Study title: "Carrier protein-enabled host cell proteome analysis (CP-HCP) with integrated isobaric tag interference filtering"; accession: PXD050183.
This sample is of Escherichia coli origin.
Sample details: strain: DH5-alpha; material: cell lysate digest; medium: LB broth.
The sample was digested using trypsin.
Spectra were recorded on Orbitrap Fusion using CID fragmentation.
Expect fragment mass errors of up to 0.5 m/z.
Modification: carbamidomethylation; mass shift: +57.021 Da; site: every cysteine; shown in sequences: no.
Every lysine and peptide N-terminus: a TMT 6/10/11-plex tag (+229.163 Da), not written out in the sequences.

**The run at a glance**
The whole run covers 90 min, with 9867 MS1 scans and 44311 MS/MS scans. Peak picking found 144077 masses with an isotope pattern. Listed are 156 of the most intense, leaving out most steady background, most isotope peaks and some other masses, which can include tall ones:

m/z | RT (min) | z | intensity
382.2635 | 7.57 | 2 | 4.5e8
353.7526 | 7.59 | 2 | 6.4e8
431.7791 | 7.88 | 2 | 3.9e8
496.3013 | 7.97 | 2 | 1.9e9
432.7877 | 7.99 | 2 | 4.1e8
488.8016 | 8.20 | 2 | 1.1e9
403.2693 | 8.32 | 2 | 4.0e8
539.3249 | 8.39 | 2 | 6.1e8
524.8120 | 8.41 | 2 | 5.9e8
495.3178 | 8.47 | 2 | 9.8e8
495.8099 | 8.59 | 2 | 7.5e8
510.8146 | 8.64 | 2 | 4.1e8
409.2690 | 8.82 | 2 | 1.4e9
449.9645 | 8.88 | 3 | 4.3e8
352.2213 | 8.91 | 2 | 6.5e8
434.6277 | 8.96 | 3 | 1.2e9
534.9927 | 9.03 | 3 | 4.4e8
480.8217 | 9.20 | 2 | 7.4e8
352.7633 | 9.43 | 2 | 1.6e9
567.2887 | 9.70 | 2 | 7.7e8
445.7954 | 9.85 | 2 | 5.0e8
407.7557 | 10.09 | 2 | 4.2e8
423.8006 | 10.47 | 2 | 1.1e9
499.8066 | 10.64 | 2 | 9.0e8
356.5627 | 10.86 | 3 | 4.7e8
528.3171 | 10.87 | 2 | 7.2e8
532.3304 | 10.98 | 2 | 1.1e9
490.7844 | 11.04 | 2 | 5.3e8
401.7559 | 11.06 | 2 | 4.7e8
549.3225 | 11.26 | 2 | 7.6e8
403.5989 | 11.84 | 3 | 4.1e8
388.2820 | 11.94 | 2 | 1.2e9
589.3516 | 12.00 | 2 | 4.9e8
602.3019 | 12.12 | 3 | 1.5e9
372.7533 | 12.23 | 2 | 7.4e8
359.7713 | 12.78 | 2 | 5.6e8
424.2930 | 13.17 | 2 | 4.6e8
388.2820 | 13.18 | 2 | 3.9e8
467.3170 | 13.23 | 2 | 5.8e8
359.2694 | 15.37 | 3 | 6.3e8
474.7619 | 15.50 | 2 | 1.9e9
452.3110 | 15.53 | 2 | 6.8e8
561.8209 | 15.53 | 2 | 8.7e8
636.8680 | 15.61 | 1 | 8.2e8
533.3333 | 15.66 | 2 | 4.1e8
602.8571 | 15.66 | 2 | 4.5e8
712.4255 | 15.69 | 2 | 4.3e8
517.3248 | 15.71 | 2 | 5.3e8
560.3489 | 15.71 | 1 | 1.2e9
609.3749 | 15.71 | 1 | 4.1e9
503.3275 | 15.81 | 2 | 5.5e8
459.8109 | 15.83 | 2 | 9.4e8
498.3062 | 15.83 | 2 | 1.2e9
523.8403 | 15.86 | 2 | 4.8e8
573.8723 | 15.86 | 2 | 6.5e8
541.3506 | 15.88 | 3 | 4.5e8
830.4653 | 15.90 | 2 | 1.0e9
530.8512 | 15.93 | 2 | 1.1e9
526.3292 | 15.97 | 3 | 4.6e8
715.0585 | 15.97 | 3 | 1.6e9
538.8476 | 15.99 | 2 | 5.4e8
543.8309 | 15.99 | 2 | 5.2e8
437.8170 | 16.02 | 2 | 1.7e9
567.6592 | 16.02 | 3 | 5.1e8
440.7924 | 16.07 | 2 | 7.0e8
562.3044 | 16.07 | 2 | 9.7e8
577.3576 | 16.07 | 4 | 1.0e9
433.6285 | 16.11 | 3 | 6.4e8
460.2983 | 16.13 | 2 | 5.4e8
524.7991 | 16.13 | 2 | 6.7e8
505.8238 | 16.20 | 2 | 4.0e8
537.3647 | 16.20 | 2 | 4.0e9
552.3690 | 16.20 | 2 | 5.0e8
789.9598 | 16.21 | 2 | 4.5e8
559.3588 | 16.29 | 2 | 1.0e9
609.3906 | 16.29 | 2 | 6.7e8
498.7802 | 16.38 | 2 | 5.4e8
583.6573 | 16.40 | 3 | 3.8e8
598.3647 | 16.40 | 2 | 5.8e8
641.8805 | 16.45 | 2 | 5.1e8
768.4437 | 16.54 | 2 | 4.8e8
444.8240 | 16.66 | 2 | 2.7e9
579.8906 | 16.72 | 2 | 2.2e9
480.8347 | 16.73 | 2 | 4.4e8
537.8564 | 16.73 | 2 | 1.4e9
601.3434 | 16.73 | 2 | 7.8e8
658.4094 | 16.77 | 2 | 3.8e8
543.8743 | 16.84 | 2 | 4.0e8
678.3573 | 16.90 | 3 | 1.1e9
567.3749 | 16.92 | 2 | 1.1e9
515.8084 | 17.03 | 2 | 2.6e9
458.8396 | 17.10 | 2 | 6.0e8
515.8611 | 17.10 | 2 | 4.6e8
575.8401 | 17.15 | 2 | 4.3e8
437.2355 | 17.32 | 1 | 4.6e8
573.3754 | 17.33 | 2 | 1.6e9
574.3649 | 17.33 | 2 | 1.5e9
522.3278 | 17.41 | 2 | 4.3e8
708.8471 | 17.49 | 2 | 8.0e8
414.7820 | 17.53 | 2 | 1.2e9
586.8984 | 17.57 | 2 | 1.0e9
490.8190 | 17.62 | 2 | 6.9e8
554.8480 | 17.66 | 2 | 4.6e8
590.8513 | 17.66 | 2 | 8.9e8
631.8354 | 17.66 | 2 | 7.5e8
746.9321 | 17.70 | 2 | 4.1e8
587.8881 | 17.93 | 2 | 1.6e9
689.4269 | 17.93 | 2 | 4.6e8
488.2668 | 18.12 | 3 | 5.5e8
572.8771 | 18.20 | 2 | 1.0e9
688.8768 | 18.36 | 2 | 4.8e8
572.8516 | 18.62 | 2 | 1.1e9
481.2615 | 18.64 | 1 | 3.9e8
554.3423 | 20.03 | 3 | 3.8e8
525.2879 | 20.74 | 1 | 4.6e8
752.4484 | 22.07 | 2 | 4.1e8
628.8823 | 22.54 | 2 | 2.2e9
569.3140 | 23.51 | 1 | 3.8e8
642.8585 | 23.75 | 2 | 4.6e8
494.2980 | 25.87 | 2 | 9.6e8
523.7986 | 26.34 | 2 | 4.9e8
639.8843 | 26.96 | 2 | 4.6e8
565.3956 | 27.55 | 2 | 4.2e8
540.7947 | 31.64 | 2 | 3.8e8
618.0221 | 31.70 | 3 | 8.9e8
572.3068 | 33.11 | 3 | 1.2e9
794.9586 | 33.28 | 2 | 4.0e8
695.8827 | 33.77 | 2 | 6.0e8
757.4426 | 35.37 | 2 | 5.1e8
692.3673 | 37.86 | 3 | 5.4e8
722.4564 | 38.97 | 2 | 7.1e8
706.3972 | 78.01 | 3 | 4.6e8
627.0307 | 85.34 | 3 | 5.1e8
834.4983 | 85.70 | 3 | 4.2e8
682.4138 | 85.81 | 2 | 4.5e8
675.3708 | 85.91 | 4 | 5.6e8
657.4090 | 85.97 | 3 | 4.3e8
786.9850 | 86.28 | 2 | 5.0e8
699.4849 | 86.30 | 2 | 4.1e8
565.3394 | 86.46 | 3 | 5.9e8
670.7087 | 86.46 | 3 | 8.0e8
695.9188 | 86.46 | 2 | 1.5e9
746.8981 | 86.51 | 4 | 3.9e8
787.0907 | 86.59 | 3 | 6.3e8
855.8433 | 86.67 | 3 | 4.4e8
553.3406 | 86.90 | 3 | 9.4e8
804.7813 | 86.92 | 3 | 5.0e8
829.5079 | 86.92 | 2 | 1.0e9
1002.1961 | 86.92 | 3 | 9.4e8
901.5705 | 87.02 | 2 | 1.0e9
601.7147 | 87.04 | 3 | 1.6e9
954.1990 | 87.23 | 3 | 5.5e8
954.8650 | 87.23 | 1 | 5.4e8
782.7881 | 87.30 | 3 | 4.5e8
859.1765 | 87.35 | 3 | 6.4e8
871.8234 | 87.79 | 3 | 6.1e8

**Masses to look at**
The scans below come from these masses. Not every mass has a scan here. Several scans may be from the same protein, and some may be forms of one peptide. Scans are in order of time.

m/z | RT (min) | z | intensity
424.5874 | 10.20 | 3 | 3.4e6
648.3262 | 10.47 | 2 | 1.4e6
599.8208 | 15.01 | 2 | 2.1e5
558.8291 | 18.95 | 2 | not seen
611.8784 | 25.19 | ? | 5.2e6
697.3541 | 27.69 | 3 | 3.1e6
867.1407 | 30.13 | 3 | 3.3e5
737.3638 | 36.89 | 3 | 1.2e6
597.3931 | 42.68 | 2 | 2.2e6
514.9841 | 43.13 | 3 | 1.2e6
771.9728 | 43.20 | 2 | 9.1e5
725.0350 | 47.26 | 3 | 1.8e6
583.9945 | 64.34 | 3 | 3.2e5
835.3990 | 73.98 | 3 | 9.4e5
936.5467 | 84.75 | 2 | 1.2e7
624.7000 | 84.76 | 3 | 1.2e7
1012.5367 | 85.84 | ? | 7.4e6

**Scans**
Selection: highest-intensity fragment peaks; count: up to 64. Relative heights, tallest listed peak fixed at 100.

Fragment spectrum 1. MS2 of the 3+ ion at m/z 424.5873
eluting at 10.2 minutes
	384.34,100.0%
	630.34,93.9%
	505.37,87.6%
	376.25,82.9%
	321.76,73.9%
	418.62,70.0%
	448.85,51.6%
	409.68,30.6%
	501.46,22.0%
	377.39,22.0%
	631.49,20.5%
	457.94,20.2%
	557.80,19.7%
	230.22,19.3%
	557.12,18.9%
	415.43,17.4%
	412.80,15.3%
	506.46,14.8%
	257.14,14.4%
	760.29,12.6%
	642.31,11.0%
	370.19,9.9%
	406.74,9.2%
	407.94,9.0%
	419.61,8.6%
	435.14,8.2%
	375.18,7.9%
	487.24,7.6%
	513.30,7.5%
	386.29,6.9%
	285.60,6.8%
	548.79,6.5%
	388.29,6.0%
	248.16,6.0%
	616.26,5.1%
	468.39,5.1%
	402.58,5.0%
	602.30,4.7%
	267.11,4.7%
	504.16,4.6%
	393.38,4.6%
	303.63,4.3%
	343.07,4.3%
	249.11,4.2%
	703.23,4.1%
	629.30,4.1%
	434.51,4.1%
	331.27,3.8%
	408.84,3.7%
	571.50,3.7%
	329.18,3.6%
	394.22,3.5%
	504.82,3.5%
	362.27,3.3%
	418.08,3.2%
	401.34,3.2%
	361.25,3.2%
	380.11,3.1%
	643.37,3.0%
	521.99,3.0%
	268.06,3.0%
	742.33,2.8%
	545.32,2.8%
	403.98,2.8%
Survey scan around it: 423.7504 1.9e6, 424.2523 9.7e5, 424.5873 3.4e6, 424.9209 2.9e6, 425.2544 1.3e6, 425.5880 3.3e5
Suggested sequence: TGLEHEK (confident, 99%)
From: DNA gyrase subunit A (gyrA, P0AES4)
Fragment matches: y1 (376.25); y2 (505.37); y3 (642.31); y3^2+ (321.76); y4^2+ (386.29); b1 (331.27); b2 (388.29); b3 (501.46); b4 (630.34); b5^2+ (384.34); b6^2+ (448.85); b2-18 (370.19); precursor-18^3+ (418.62); y1 isotope (377.39); y2 isotope (506.46); b4 isotope (631.49); y3 isotope (643.37)

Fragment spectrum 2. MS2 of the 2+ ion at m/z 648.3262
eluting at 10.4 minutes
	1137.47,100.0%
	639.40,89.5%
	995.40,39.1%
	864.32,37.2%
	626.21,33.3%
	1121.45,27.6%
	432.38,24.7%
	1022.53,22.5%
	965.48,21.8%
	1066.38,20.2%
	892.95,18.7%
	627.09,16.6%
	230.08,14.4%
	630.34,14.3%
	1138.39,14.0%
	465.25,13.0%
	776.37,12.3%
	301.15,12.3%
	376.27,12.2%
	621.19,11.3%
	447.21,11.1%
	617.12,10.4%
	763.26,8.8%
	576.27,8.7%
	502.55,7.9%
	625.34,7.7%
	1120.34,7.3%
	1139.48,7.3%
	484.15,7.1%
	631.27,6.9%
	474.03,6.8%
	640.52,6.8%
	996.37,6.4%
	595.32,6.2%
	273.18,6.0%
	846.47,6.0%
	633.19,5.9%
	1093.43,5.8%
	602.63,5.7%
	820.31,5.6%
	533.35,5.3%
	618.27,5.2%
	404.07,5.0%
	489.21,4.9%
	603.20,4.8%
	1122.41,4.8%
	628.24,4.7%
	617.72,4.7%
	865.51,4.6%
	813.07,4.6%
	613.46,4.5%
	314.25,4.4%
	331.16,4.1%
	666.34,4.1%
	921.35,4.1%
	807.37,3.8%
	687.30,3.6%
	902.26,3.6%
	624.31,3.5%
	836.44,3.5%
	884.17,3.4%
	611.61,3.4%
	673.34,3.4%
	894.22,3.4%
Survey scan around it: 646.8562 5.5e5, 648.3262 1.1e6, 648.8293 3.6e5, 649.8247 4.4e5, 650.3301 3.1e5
Suggested sequence: AMGCNTTGVR (confident, 99%)
From: DNA gyrase subunit A (gyrA, P0AES4)
Fragment matches: y3 (331.16); y5 (533.35); y7 (807.37); y8 (864.32); y9 (995.40); b1 (301.15); b3 (489.21); b5 (763.26); b7 (965.48); b8 (1022.53); b9 (1121.45); y6-17 (630.34); a1 (273.18); a4 (621.19); precursor-18^2+ (639.40); y8 isotope (865.51); y9 isotope (996.37); b9 isotope (1122.41)

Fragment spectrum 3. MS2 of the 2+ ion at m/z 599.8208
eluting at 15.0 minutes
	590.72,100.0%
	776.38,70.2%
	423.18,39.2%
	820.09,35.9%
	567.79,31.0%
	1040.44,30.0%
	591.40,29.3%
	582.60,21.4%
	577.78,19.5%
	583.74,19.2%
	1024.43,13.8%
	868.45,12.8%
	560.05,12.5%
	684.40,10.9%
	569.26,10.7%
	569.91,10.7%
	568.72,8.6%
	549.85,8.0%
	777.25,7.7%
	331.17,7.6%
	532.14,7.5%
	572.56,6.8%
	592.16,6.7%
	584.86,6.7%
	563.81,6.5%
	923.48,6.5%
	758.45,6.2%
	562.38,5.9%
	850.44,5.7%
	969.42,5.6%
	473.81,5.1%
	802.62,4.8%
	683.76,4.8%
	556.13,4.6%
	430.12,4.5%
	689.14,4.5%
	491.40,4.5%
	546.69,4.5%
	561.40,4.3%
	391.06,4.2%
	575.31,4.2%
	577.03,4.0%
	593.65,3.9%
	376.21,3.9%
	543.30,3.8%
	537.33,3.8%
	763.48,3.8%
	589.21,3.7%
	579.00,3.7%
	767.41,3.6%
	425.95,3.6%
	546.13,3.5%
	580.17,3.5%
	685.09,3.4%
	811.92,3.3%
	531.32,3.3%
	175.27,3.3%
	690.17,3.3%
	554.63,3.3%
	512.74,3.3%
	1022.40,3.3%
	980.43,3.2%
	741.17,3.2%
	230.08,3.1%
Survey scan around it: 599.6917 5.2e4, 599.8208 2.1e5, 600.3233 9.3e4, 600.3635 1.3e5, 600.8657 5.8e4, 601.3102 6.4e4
Suggested sequence: TTGATDFTR (confident, 98%)
From: Soluble lytic murein transglycosylase (slt, P0AGC4)
Fragment matches: y3 (423.18); y7 (767.41); y8 (868.45); b1 (331.17); b6 (776.38); b7 (923.48); b8 (1024.43); y8-18 (850.44); precursor-18^2+ (590.72); b6 isotope (777.25)

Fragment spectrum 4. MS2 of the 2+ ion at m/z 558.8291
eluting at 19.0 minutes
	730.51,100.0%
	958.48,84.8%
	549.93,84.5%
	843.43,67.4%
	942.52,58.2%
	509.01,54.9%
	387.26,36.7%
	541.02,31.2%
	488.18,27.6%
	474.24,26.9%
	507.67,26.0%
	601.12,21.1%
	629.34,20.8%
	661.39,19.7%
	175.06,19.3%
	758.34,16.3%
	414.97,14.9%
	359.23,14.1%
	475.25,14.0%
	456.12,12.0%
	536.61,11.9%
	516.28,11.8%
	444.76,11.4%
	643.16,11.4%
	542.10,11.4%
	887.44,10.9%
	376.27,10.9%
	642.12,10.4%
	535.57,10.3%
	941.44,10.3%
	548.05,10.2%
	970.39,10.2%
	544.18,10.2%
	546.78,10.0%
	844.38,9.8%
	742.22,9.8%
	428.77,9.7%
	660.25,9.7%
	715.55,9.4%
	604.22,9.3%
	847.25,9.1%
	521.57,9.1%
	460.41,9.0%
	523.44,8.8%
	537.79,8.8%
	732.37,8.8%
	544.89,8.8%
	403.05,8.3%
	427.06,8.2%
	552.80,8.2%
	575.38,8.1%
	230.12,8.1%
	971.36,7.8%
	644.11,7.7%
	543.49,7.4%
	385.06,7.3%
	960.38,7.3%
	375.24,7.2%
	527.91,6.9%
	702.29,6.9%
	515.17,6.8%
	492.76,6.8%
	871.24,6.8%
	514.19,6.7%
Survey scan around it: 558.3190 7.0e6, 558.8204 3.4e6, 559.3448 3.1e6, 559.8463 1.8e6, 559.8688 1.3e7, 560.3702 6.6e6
Suggested sequence: EELELVR (confident, 99%)
From: DNA gyrase subunit A (gyrA, P0AES4)
Fragment matches: y1 (175.06); y3 (387.26); y4 (516.28); y5 (629.34); y6 (758.34); b1 (359.23); b2 (488.18); b4 (730.51); b5 (843.43); b6 (942.52); a4 (702.29); precursor-18^2+ (549.93); b5 isotope (844.38)

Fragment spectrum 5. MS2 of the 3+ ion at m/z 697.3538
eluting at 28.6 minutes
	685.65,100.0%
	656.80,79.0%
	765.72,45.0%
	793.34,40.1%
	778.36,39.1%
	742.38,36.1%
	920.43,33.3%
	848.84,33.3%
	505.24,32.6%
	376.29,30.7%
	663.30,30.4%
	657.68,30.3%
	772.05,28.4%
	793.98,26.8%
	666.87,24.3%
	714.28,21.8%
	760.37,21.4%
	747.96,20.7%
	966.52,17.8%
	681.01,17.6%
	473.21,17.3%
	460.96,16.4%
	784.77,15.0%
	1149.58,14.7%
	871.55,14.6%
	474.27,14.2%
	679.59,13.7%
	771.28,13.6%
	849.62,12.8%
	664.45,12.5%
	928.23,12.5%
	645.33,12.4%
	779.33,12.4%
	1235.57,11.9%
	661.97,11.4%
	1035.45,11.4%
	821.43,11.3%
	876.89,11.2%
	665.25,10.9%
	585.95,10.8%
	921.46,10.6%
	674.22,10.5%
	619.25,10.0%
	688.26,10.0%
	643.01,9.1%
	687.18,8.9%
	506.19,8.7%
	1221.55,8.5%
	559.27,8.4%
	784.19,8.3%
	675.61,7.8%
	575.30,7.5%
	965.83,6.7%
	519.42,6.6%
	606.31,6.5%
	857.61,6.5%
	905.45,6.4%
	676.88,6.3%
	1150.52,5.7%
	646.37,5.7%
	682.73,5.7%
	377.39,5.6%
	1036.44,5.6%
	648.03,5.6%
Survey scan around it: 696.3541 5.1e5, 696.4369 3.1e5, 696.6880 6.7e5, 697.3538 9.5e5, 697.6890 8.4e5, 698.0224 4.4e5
Suggested sequence: ETVDFVDNYDGTEK (confident, 99%)
From: DNA gyrase subunit A (gyrA, P0AES4)
Fragment matches: y1 (376.29); y2 (505.24); y3 (606.31); y4 (663.30); y5 (778.36); y8^2+ (585.95); b3 (559.27); b4 (674.22); b5 (821.43); b6 (920.43); b7 (1035.45); b8 (1149.58); b8^2+ (575.30); b9^2+ (656.80); b10^2+ (714.28); b12^2+ (793.34); y4-18 (645.33); y5-18 (760.37); y7-18^2+ (519.42); b13-18^2+ (848.84); y1 isotope (377.39); y2 isotope (506.19); y4-18 isotope (646.37); y4 isotope (664.45); y5 isotope (779.33); b6 isotope (921.46); b7 isotope (1036.44); b8 isotope (1150.52)

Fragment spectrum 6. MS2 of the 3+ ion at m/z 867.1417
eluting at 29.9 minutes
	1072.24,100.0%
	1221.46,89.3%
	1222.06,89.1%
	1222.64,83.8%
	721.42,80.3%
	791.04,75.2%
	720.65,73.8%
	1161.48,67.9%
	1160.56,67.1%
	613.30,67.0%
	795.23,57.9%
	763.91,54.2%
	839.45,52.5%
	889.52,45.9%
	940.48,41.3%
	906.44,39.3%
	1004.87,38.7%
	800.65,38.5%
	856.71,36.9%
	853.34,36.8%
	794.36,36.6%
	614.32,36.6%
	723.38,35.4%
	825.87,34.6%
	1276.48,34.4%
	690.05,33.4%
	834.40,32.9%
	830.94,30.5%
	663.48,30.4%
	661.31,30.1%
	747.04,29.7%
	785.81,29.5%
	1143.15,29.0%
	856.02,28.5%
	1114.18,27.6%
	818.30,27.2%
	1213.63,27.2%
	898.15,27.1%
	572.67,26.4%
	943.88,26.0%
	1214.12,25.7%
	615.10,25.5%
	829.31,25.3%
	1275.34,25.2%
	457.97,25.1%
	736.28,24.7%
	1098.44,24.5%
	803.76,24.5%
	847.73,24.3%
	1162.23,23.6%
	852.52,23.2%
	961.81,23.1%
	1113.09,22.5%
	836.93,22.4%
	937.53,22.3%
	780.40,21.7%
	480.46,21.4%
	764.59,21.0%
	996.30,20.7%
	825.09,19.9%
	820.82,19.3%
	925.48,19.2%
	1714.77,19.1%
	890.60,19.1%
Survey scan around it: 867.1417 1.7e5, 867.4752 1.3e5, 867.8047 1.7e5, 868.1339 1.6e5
Suggested sequence: IDKAPQNVDSALTQGPEMAR (fairly confident, 90%)
From: Soluble lytic murein transglycosylase (slt, P0AGC4)
Fragment matches: y8 (889.52); y11 (1160.56); b7^2+ (613.30); b9^2+ (720.65); b10^2+ (763.91); b12^2+ (856.02); b13^2+ (906.44); b19^2+ (1213.63); b14-18^2+ (961.81); y8 isotope (890.60)

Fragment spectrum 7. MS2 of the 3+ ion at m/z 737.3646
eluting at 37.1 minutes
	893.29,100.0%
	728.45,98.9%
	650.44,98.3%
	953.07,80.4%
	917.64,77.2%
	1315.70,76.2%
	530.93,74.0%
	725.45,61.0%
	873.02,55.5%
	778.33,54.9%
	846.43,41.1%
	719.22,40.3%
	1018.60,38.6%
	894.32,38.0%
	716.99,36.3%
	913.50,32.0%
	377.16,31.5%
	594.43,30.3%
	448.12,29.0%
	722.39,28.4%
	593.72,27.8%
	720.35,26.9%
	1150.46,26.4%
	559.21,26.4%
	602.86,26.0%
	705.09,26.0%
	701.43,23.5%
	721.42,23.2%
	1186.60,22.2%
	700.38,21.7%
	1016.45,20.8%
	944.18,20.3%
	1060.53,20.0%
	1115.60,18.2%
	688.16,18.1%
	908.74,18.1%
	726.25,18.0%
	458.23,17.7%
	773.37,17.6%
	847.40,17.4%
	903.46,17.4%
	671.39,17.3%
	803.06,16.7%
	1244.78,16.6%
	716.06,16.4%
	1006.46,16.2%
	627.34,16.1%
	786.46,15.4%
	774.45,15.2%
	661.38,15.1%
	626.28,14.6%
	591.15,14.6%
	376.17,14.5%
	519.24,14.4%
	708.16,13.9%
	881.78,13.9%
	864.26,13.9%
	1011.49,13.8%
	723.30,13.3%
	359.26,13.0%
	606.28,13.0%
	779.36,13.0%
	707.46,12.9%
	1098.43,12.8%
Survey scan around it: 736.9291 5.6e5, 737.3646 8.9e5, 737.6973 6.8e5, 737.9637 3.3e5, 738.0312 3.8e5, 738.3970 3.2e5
Suggested sequence: LVDGQGNFGSIDGDSAAAMR (confident, 99%)
From: DNA gyrase subunit A (gyrA, P0AES4)
Fragment matches: y3 (377.16); y4 (448.12); y5 (519.24); y6 (606.28); y8 (778.33); y9 (893.29); y10 (1006.46); y12 (1150.46); b7 (913.50); b8 (1060.53); b8^2+ (530.93); b10^2+ (602.86); b12^2+ (716.99); b14^2+ (803.06); b15^2+ (846.43); b17^2+ (917.64); b18^2+ (953.07); b19^2+ (1018.60); b10-18 (1186.60); b11-18^2+ (650.44); b16-18^2+ (873.02); y8 isotope (779.36); y9 isotope (894.32)

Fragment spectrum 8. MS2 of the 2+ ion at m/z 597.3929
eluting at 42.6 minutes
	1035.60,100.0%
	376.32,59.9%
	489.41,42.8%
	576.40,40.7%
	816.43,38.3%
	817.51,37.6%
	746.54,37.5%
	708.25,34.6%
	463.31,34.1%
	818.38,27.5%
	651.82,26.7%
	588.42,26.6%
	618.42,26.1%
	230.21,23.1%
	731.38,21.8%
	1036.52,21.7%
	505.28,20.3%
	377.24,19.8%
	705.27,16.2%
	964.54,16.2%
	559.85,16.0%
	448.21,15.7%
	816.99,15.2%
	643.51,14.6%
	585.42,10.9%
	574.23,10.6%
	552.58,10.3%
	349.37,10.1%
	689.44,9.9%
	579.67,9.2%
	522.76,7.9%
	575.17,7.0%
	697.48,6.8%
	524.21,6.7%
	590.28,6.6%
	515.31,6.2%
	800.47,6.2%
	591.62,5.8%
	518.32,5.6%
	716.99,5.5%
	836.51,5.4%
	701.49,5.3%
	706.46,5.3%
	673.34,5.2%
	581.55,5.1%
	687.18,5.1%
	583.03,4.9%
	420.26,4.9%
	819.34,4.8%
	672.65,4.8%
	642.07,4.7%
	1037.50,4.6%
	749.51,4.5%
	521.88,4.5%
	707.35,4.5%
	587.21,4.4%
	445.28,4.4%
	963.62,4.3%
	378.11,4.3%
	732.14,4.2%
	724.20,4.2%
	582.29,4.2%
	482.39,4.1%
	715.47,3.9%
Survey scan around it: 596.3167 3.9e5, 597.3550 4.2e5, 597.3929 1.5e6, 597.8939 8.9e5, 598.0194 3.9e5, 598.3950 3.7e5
Suggested sequence: FAGLISK (confident, 99%)
From: Ribosomal protein uL3 glutamine methyltransferase (prmB, P39199)
Fragment matches: y1 (376.32); y2 (463.31); y3 (576.40); y4 (689.44); y5 (746.54); y6 (817.51); b1 (377.24); b2 (448.21); b3 (505.28); b4 (618.42); b5 (731.38); y2-18 (445.28); a1 (349.37); a2 (420.26); precursor-18^2+ (588.42); b1 isotope (378.11)

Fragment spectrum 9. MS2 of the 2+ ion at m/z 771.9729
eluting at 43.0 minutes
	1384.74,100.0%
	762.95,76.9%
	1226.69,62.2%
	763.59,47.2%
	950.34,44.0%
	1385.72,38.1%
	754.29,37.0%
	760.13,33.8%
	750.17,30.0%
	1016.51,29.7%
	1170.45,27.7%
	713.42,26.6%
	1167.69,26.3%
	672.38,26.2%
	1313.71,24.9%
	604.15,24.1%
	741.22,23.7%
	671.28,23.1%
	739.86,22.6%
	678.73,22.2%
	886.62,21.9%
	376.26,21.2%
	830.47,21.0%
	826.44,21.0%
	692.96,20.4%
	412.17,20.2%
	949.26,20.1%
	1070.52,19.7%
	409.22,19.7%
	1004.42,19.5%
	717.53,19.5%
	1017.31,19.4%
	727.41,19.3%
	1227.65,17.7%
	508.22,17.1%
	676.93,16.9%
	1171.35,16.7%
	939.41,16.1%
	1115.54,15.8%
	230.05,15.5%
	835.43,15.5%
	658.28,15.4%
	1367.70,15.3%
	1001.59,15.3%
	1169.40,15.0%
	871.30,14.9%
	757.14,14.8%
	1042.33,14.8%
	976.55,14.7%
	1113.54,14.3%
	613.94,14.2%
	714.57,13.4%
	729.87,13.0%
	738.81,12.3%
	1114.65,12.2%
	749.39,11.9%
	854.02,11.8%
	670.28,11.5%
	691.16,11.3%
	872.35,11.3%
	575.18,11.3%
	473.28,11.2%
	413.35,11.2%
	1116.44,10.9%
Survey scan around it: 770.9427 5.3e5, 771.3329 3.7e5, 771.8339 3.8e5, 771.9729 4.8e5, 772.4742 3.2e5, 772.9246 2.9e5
Suggested sequence: SPIGELINNK (confident, 99%)
From: Ribosomal protein uL3 glutamine methyltransferase (prmB, P39199)
Fragment matches: y1 (376.26); y4 (717.53); y5 (830.47); y7 (1016.51); y9 (1226.69); y9^2+ (613.94); b5 (713.42); b6 (826.44); b7 (939.41); b9 (1167.69); y2-17 (473.28); precursor-18^2+ (762.95); b5 isotope (714.57); y9 isotope (1227.65)

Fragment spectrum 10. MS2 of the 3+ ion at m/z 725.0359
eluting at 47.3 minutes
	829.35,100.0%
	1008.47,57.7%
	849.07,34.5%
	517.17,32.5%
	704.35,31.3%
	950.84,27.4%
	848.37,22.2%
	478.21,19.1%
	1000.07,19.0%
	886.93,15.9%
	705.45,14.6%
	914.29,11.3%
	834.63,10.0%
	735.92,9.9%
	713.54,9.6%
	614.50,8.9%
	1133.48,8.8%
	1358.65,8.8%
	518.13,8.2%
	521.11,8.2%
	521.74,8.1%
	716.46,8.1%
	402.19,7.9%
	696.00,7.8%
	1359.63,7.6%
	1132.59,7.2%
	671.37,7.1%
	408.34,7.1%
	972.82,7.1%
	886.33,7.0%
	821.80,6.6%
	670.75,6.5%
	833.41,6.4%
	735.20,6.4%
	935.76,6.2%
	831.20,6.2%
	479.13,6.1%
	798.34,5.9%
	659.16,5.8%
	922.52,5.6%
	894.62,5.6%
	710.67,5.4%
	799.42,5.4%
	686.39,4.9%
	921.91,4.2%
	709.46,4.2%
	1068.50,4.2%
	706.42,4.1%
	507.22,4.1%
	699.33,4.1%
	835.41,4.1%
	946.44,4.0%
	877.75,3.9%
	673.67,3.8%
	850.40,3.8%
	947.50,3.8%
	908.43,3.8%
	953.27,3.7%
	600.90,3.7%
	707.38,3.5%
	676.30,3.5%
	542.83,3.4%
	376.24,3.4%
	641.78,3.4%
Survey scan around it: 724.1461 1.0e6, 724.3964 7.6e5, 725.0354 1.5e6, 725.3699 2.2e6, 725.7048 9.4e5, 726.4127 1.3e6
Suggested sequence: GDDAARPEWLEPEFGVR (confident, 99%)
From: DNA gyrase subunit A (gyrA, P0AES4)
Fragment matches: y4 (478.21); y6 (704.35); y7 (833.41); y8 (946.44); y9 (1132.59); y11 (1358.65); y14^2+ (829.35); y15^2+ (886.93); b2 (402.19); b3 (517.17); b8^2+ (521.11); b9^2+ (614.50); b13^2+ (848.37); b14^2+ (921.91); b15^2+ (950.84); b16^2+ (1000.07); y6-18 (686.39); b6-17 (798.34); y4 isotope (479.13); b3 isotope (518.13); y6 isotope (705.45); y11 isotope (1359.63)

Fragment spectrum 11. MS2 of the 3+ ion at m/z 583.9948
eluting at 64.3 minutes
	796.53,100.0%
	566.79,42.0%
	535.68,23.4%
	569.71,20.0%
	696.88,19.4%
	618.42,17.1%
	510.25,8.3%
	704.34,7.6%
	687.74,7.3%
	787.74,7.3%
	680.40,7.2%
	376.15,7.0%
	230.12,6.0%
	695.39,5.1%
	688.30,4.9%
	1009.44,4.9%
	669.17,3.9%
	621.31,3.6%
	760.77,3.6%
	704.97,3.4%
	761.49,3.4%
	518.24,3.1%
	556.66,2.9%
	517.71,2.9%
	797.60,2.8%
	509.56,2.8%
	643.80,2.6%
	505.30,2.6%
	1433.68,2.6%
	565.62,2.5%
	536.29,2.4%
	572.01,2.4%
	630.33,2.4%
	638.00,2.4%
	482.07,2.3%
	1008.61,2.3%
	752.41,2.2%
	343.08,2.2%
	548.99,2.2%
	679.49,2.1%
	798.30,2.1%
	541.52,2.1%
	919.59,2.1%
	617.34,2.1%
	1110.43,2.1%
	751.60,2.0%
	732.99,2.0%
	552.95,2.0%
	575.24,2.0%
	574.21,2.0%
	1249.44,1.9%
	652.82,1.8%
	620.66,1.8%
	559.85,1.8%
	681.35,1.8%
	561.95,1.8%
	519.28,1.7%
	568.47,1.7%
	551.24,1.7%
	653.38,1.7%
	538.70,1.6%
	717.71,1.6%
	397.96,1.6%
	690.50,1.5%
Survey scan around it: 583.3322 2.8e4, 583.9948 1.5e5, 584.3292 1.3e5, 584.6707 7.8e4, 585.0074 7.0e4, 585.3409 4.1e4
Suggested sequence: unassigned

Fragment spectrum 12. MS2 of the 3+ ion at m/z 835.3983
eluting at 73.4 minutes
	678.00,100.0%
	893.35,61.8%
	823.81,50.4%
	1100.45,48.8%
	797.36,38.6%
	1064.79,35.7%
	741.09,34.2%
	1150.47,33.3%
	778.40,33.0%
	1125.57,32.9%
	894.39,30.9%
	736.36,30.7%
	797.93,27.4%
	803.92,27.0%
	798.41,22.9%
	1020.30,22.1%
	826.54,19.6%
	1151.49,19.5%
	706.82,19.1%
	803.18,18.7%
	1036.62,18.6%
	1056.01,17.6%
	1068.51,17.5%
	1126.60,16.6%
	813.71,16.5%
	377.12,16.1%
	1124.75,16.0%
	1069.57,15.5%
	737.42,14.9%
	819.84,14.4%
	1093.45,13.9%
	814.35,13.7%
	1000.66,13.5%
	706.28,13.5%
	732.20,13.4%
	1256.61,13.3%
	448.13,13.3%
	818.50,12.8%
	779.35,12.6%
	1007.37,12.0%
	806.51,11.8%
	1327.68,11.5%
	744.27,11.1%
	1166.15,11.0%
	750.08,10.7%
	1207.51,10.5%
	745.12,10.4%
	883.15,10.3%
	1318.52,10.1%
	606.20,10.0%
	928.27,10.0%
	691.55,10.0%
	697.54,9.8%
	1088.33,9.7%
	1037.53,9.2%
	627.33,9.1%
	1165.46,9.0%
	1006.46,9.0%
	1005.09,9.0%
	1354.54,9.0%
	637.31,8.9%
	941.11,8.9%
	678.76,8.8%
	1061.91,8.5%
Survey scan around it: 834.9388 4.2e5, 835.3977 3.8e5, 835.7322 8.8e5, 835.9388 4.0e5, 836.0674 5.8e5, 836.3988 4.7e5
Relative to scan 7, this peptide measures about 294.10 Da heavier. The peaks in common include that scan's y3, y4, y6, y8, y9, y10 and y12. Moved by the same mass, divided by the ion's charge: that scan's b7 to 1207.51 (b9 here), b8 to 1354.54 (b10 here), b8^2+ to 678.00 (b10^2+ here), b10^2+ to 750.08 (b12^2+ here), b17^2+ to 1064.79 (b19^2+ here).
Suggested sequence: YMLVDGQGNFGSIDGDSAAAMR (confident, 99%)
From: DNA gyrase subunit A (gyrA, P0AES4)
Fragment matches: y3 (377.12); y4 (448.13); y6 (606.20); y8 (778.40); y9 (893.35); y10 (1006.46); y12 (1150.47); b3 (637.31); b4 (736.36); b7 (1036.62); b9 (1207.51); b10 (1354.54); b10^2+ (678.00); b12^2+ (750.08); b13^2+ (806.51); b19^2+ (1064.79); b20^2+ (1100.45); b21^2+ (1165.46); b12-18^2+ (741.09); b13-18^2+ (797.36); b16-18^2+ (941.11); b11-18^2+ or y14-18^2+ (697.54); y14^2+ or b11^2+ (706.28); y11 or b8 (1093.45); b4 isotope (737.42); y8 isotope (779.35); y9 isotope (894.39); b7 isotope (1037.53); y12 isotope (1151.49)

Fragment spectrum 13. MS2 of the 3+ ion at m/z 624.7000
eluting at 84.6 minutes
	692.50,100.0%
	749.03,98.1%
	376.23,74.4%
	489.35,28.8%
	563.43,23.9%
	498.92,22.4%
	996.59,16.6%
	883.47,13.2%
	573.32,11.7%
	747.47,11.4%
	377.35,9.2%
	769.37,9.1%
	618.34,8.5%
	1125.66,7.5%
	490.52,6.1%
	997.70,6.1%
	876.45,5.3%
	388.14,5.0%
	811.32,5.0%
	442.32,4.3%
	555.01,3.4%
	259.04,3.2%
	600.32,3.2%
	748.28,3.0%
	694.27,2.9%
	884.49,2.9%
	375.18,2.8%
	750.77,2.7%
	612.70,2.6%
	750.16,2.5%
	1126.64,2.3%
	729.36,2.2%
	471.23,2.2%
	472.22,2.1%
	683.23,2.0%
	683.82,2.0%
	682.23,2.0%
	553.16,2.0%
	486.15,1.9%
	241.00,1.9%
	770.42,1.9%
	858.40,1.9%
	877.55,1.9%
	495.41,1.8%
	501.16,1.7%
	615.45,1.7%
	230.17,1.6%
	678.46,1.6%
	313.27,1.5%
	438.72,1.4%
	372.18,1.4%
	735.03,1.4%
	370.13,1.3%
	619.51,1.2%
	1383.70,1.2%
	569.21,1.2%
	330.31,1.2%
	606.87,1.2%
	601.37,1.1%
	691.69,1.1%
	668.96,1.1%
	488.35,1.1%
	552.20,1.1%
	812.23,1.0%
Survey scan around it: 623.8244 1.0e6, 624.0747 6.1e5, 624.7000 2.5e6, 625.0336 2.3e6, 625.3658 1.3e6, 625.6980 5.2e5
Suggested sequence: EITPVNIEEELK (confident, 99%)
From: DNA gyrase subunit A (gyrA, P0AES4)
Fragment matches: y1 (376.23); y2 (489.35); y3 (618.34); y4 (747.47); y5 (876.45); b3 (573.32); b5 (769.37); b6 (883.47); b6^2+ (442.32); b7 (996.59); b7^2+ (498.92); b8 (1125.66); b8^2+ (563.43); b10 (1383.70); b10^2+ (692.50); b11^2+ (749.03); y2-18 (471.23); y3-18 (600.32); y4-18 (729.36); y1 isotope (377.35); y2 isotope (490.52); y3-18 isotope (601.37); y3 isotope (619.51); y4 isotope (748.28); b5 isotope (770.42); y5 isotope (877.55); b6 isotope (884.49); b7 isotope (997.70); b8 isotope (1126.64)

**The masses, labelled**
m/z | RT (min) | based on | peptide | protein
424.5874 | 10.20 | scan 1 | TGLEHEK | gyrA
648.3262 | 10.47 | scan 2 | AMGCNTTGVR | gyrA
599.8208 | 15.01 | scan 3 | TTGATDFTR | slt
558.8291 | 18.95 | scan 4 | EELELVR | gyrA
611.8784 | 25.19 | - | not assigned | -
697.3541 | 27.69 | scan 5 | ETVDFVDNYDGTEK | gyrA
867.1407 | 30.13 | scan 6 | IDKAPQNVDSALTQGPEMAR | slt
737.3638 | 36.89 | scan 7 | LVDGQGNFGSIDGDSAAAMR | gyrA
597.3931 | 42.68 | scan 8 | FAGLISK | prmB
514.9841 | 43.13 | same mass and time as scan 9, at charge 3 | SPIGELINNK | prmB
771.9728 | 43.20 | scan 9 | SPIGELINNK | prmB
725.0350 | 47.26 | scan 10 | GDDAARPEWLEPEFGVR | gyrA
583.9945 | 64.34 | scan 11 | not assigned | -
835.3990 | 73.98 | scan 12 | YMLVDGQGNFGSIDGDSAAAMR | gyrA
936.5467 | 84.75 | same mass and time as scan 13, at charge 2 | EITPVNIEEELK | gyrA
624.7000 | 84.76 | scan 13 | EITPVNIEEELK | gyrA
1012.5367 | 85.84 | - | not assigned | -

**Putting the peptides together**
- Scans 1, 2, 4, 5, 7, 10, 12 and 13: 8 peptides of DNA gyrase subunit A (gyrA, P0AES4). These scans cover residues 7-18, 100-121, 141-154, 428-444, 467-473, 504-510 and 713-722 of its 875 residues.
- Scans 3 and 6: 2 peptides of Soluble lytic murein transglycosylase (slt, P0AGC4). These scans cover residues 234-242 and 395-414 of its 645 residues.
- Scans 8 and 9: 2 peptides of Ribosomal protein uL3 glutamine methyltransferase (prmB, P39199). These scans cover residues 115-131 of its 310 residues.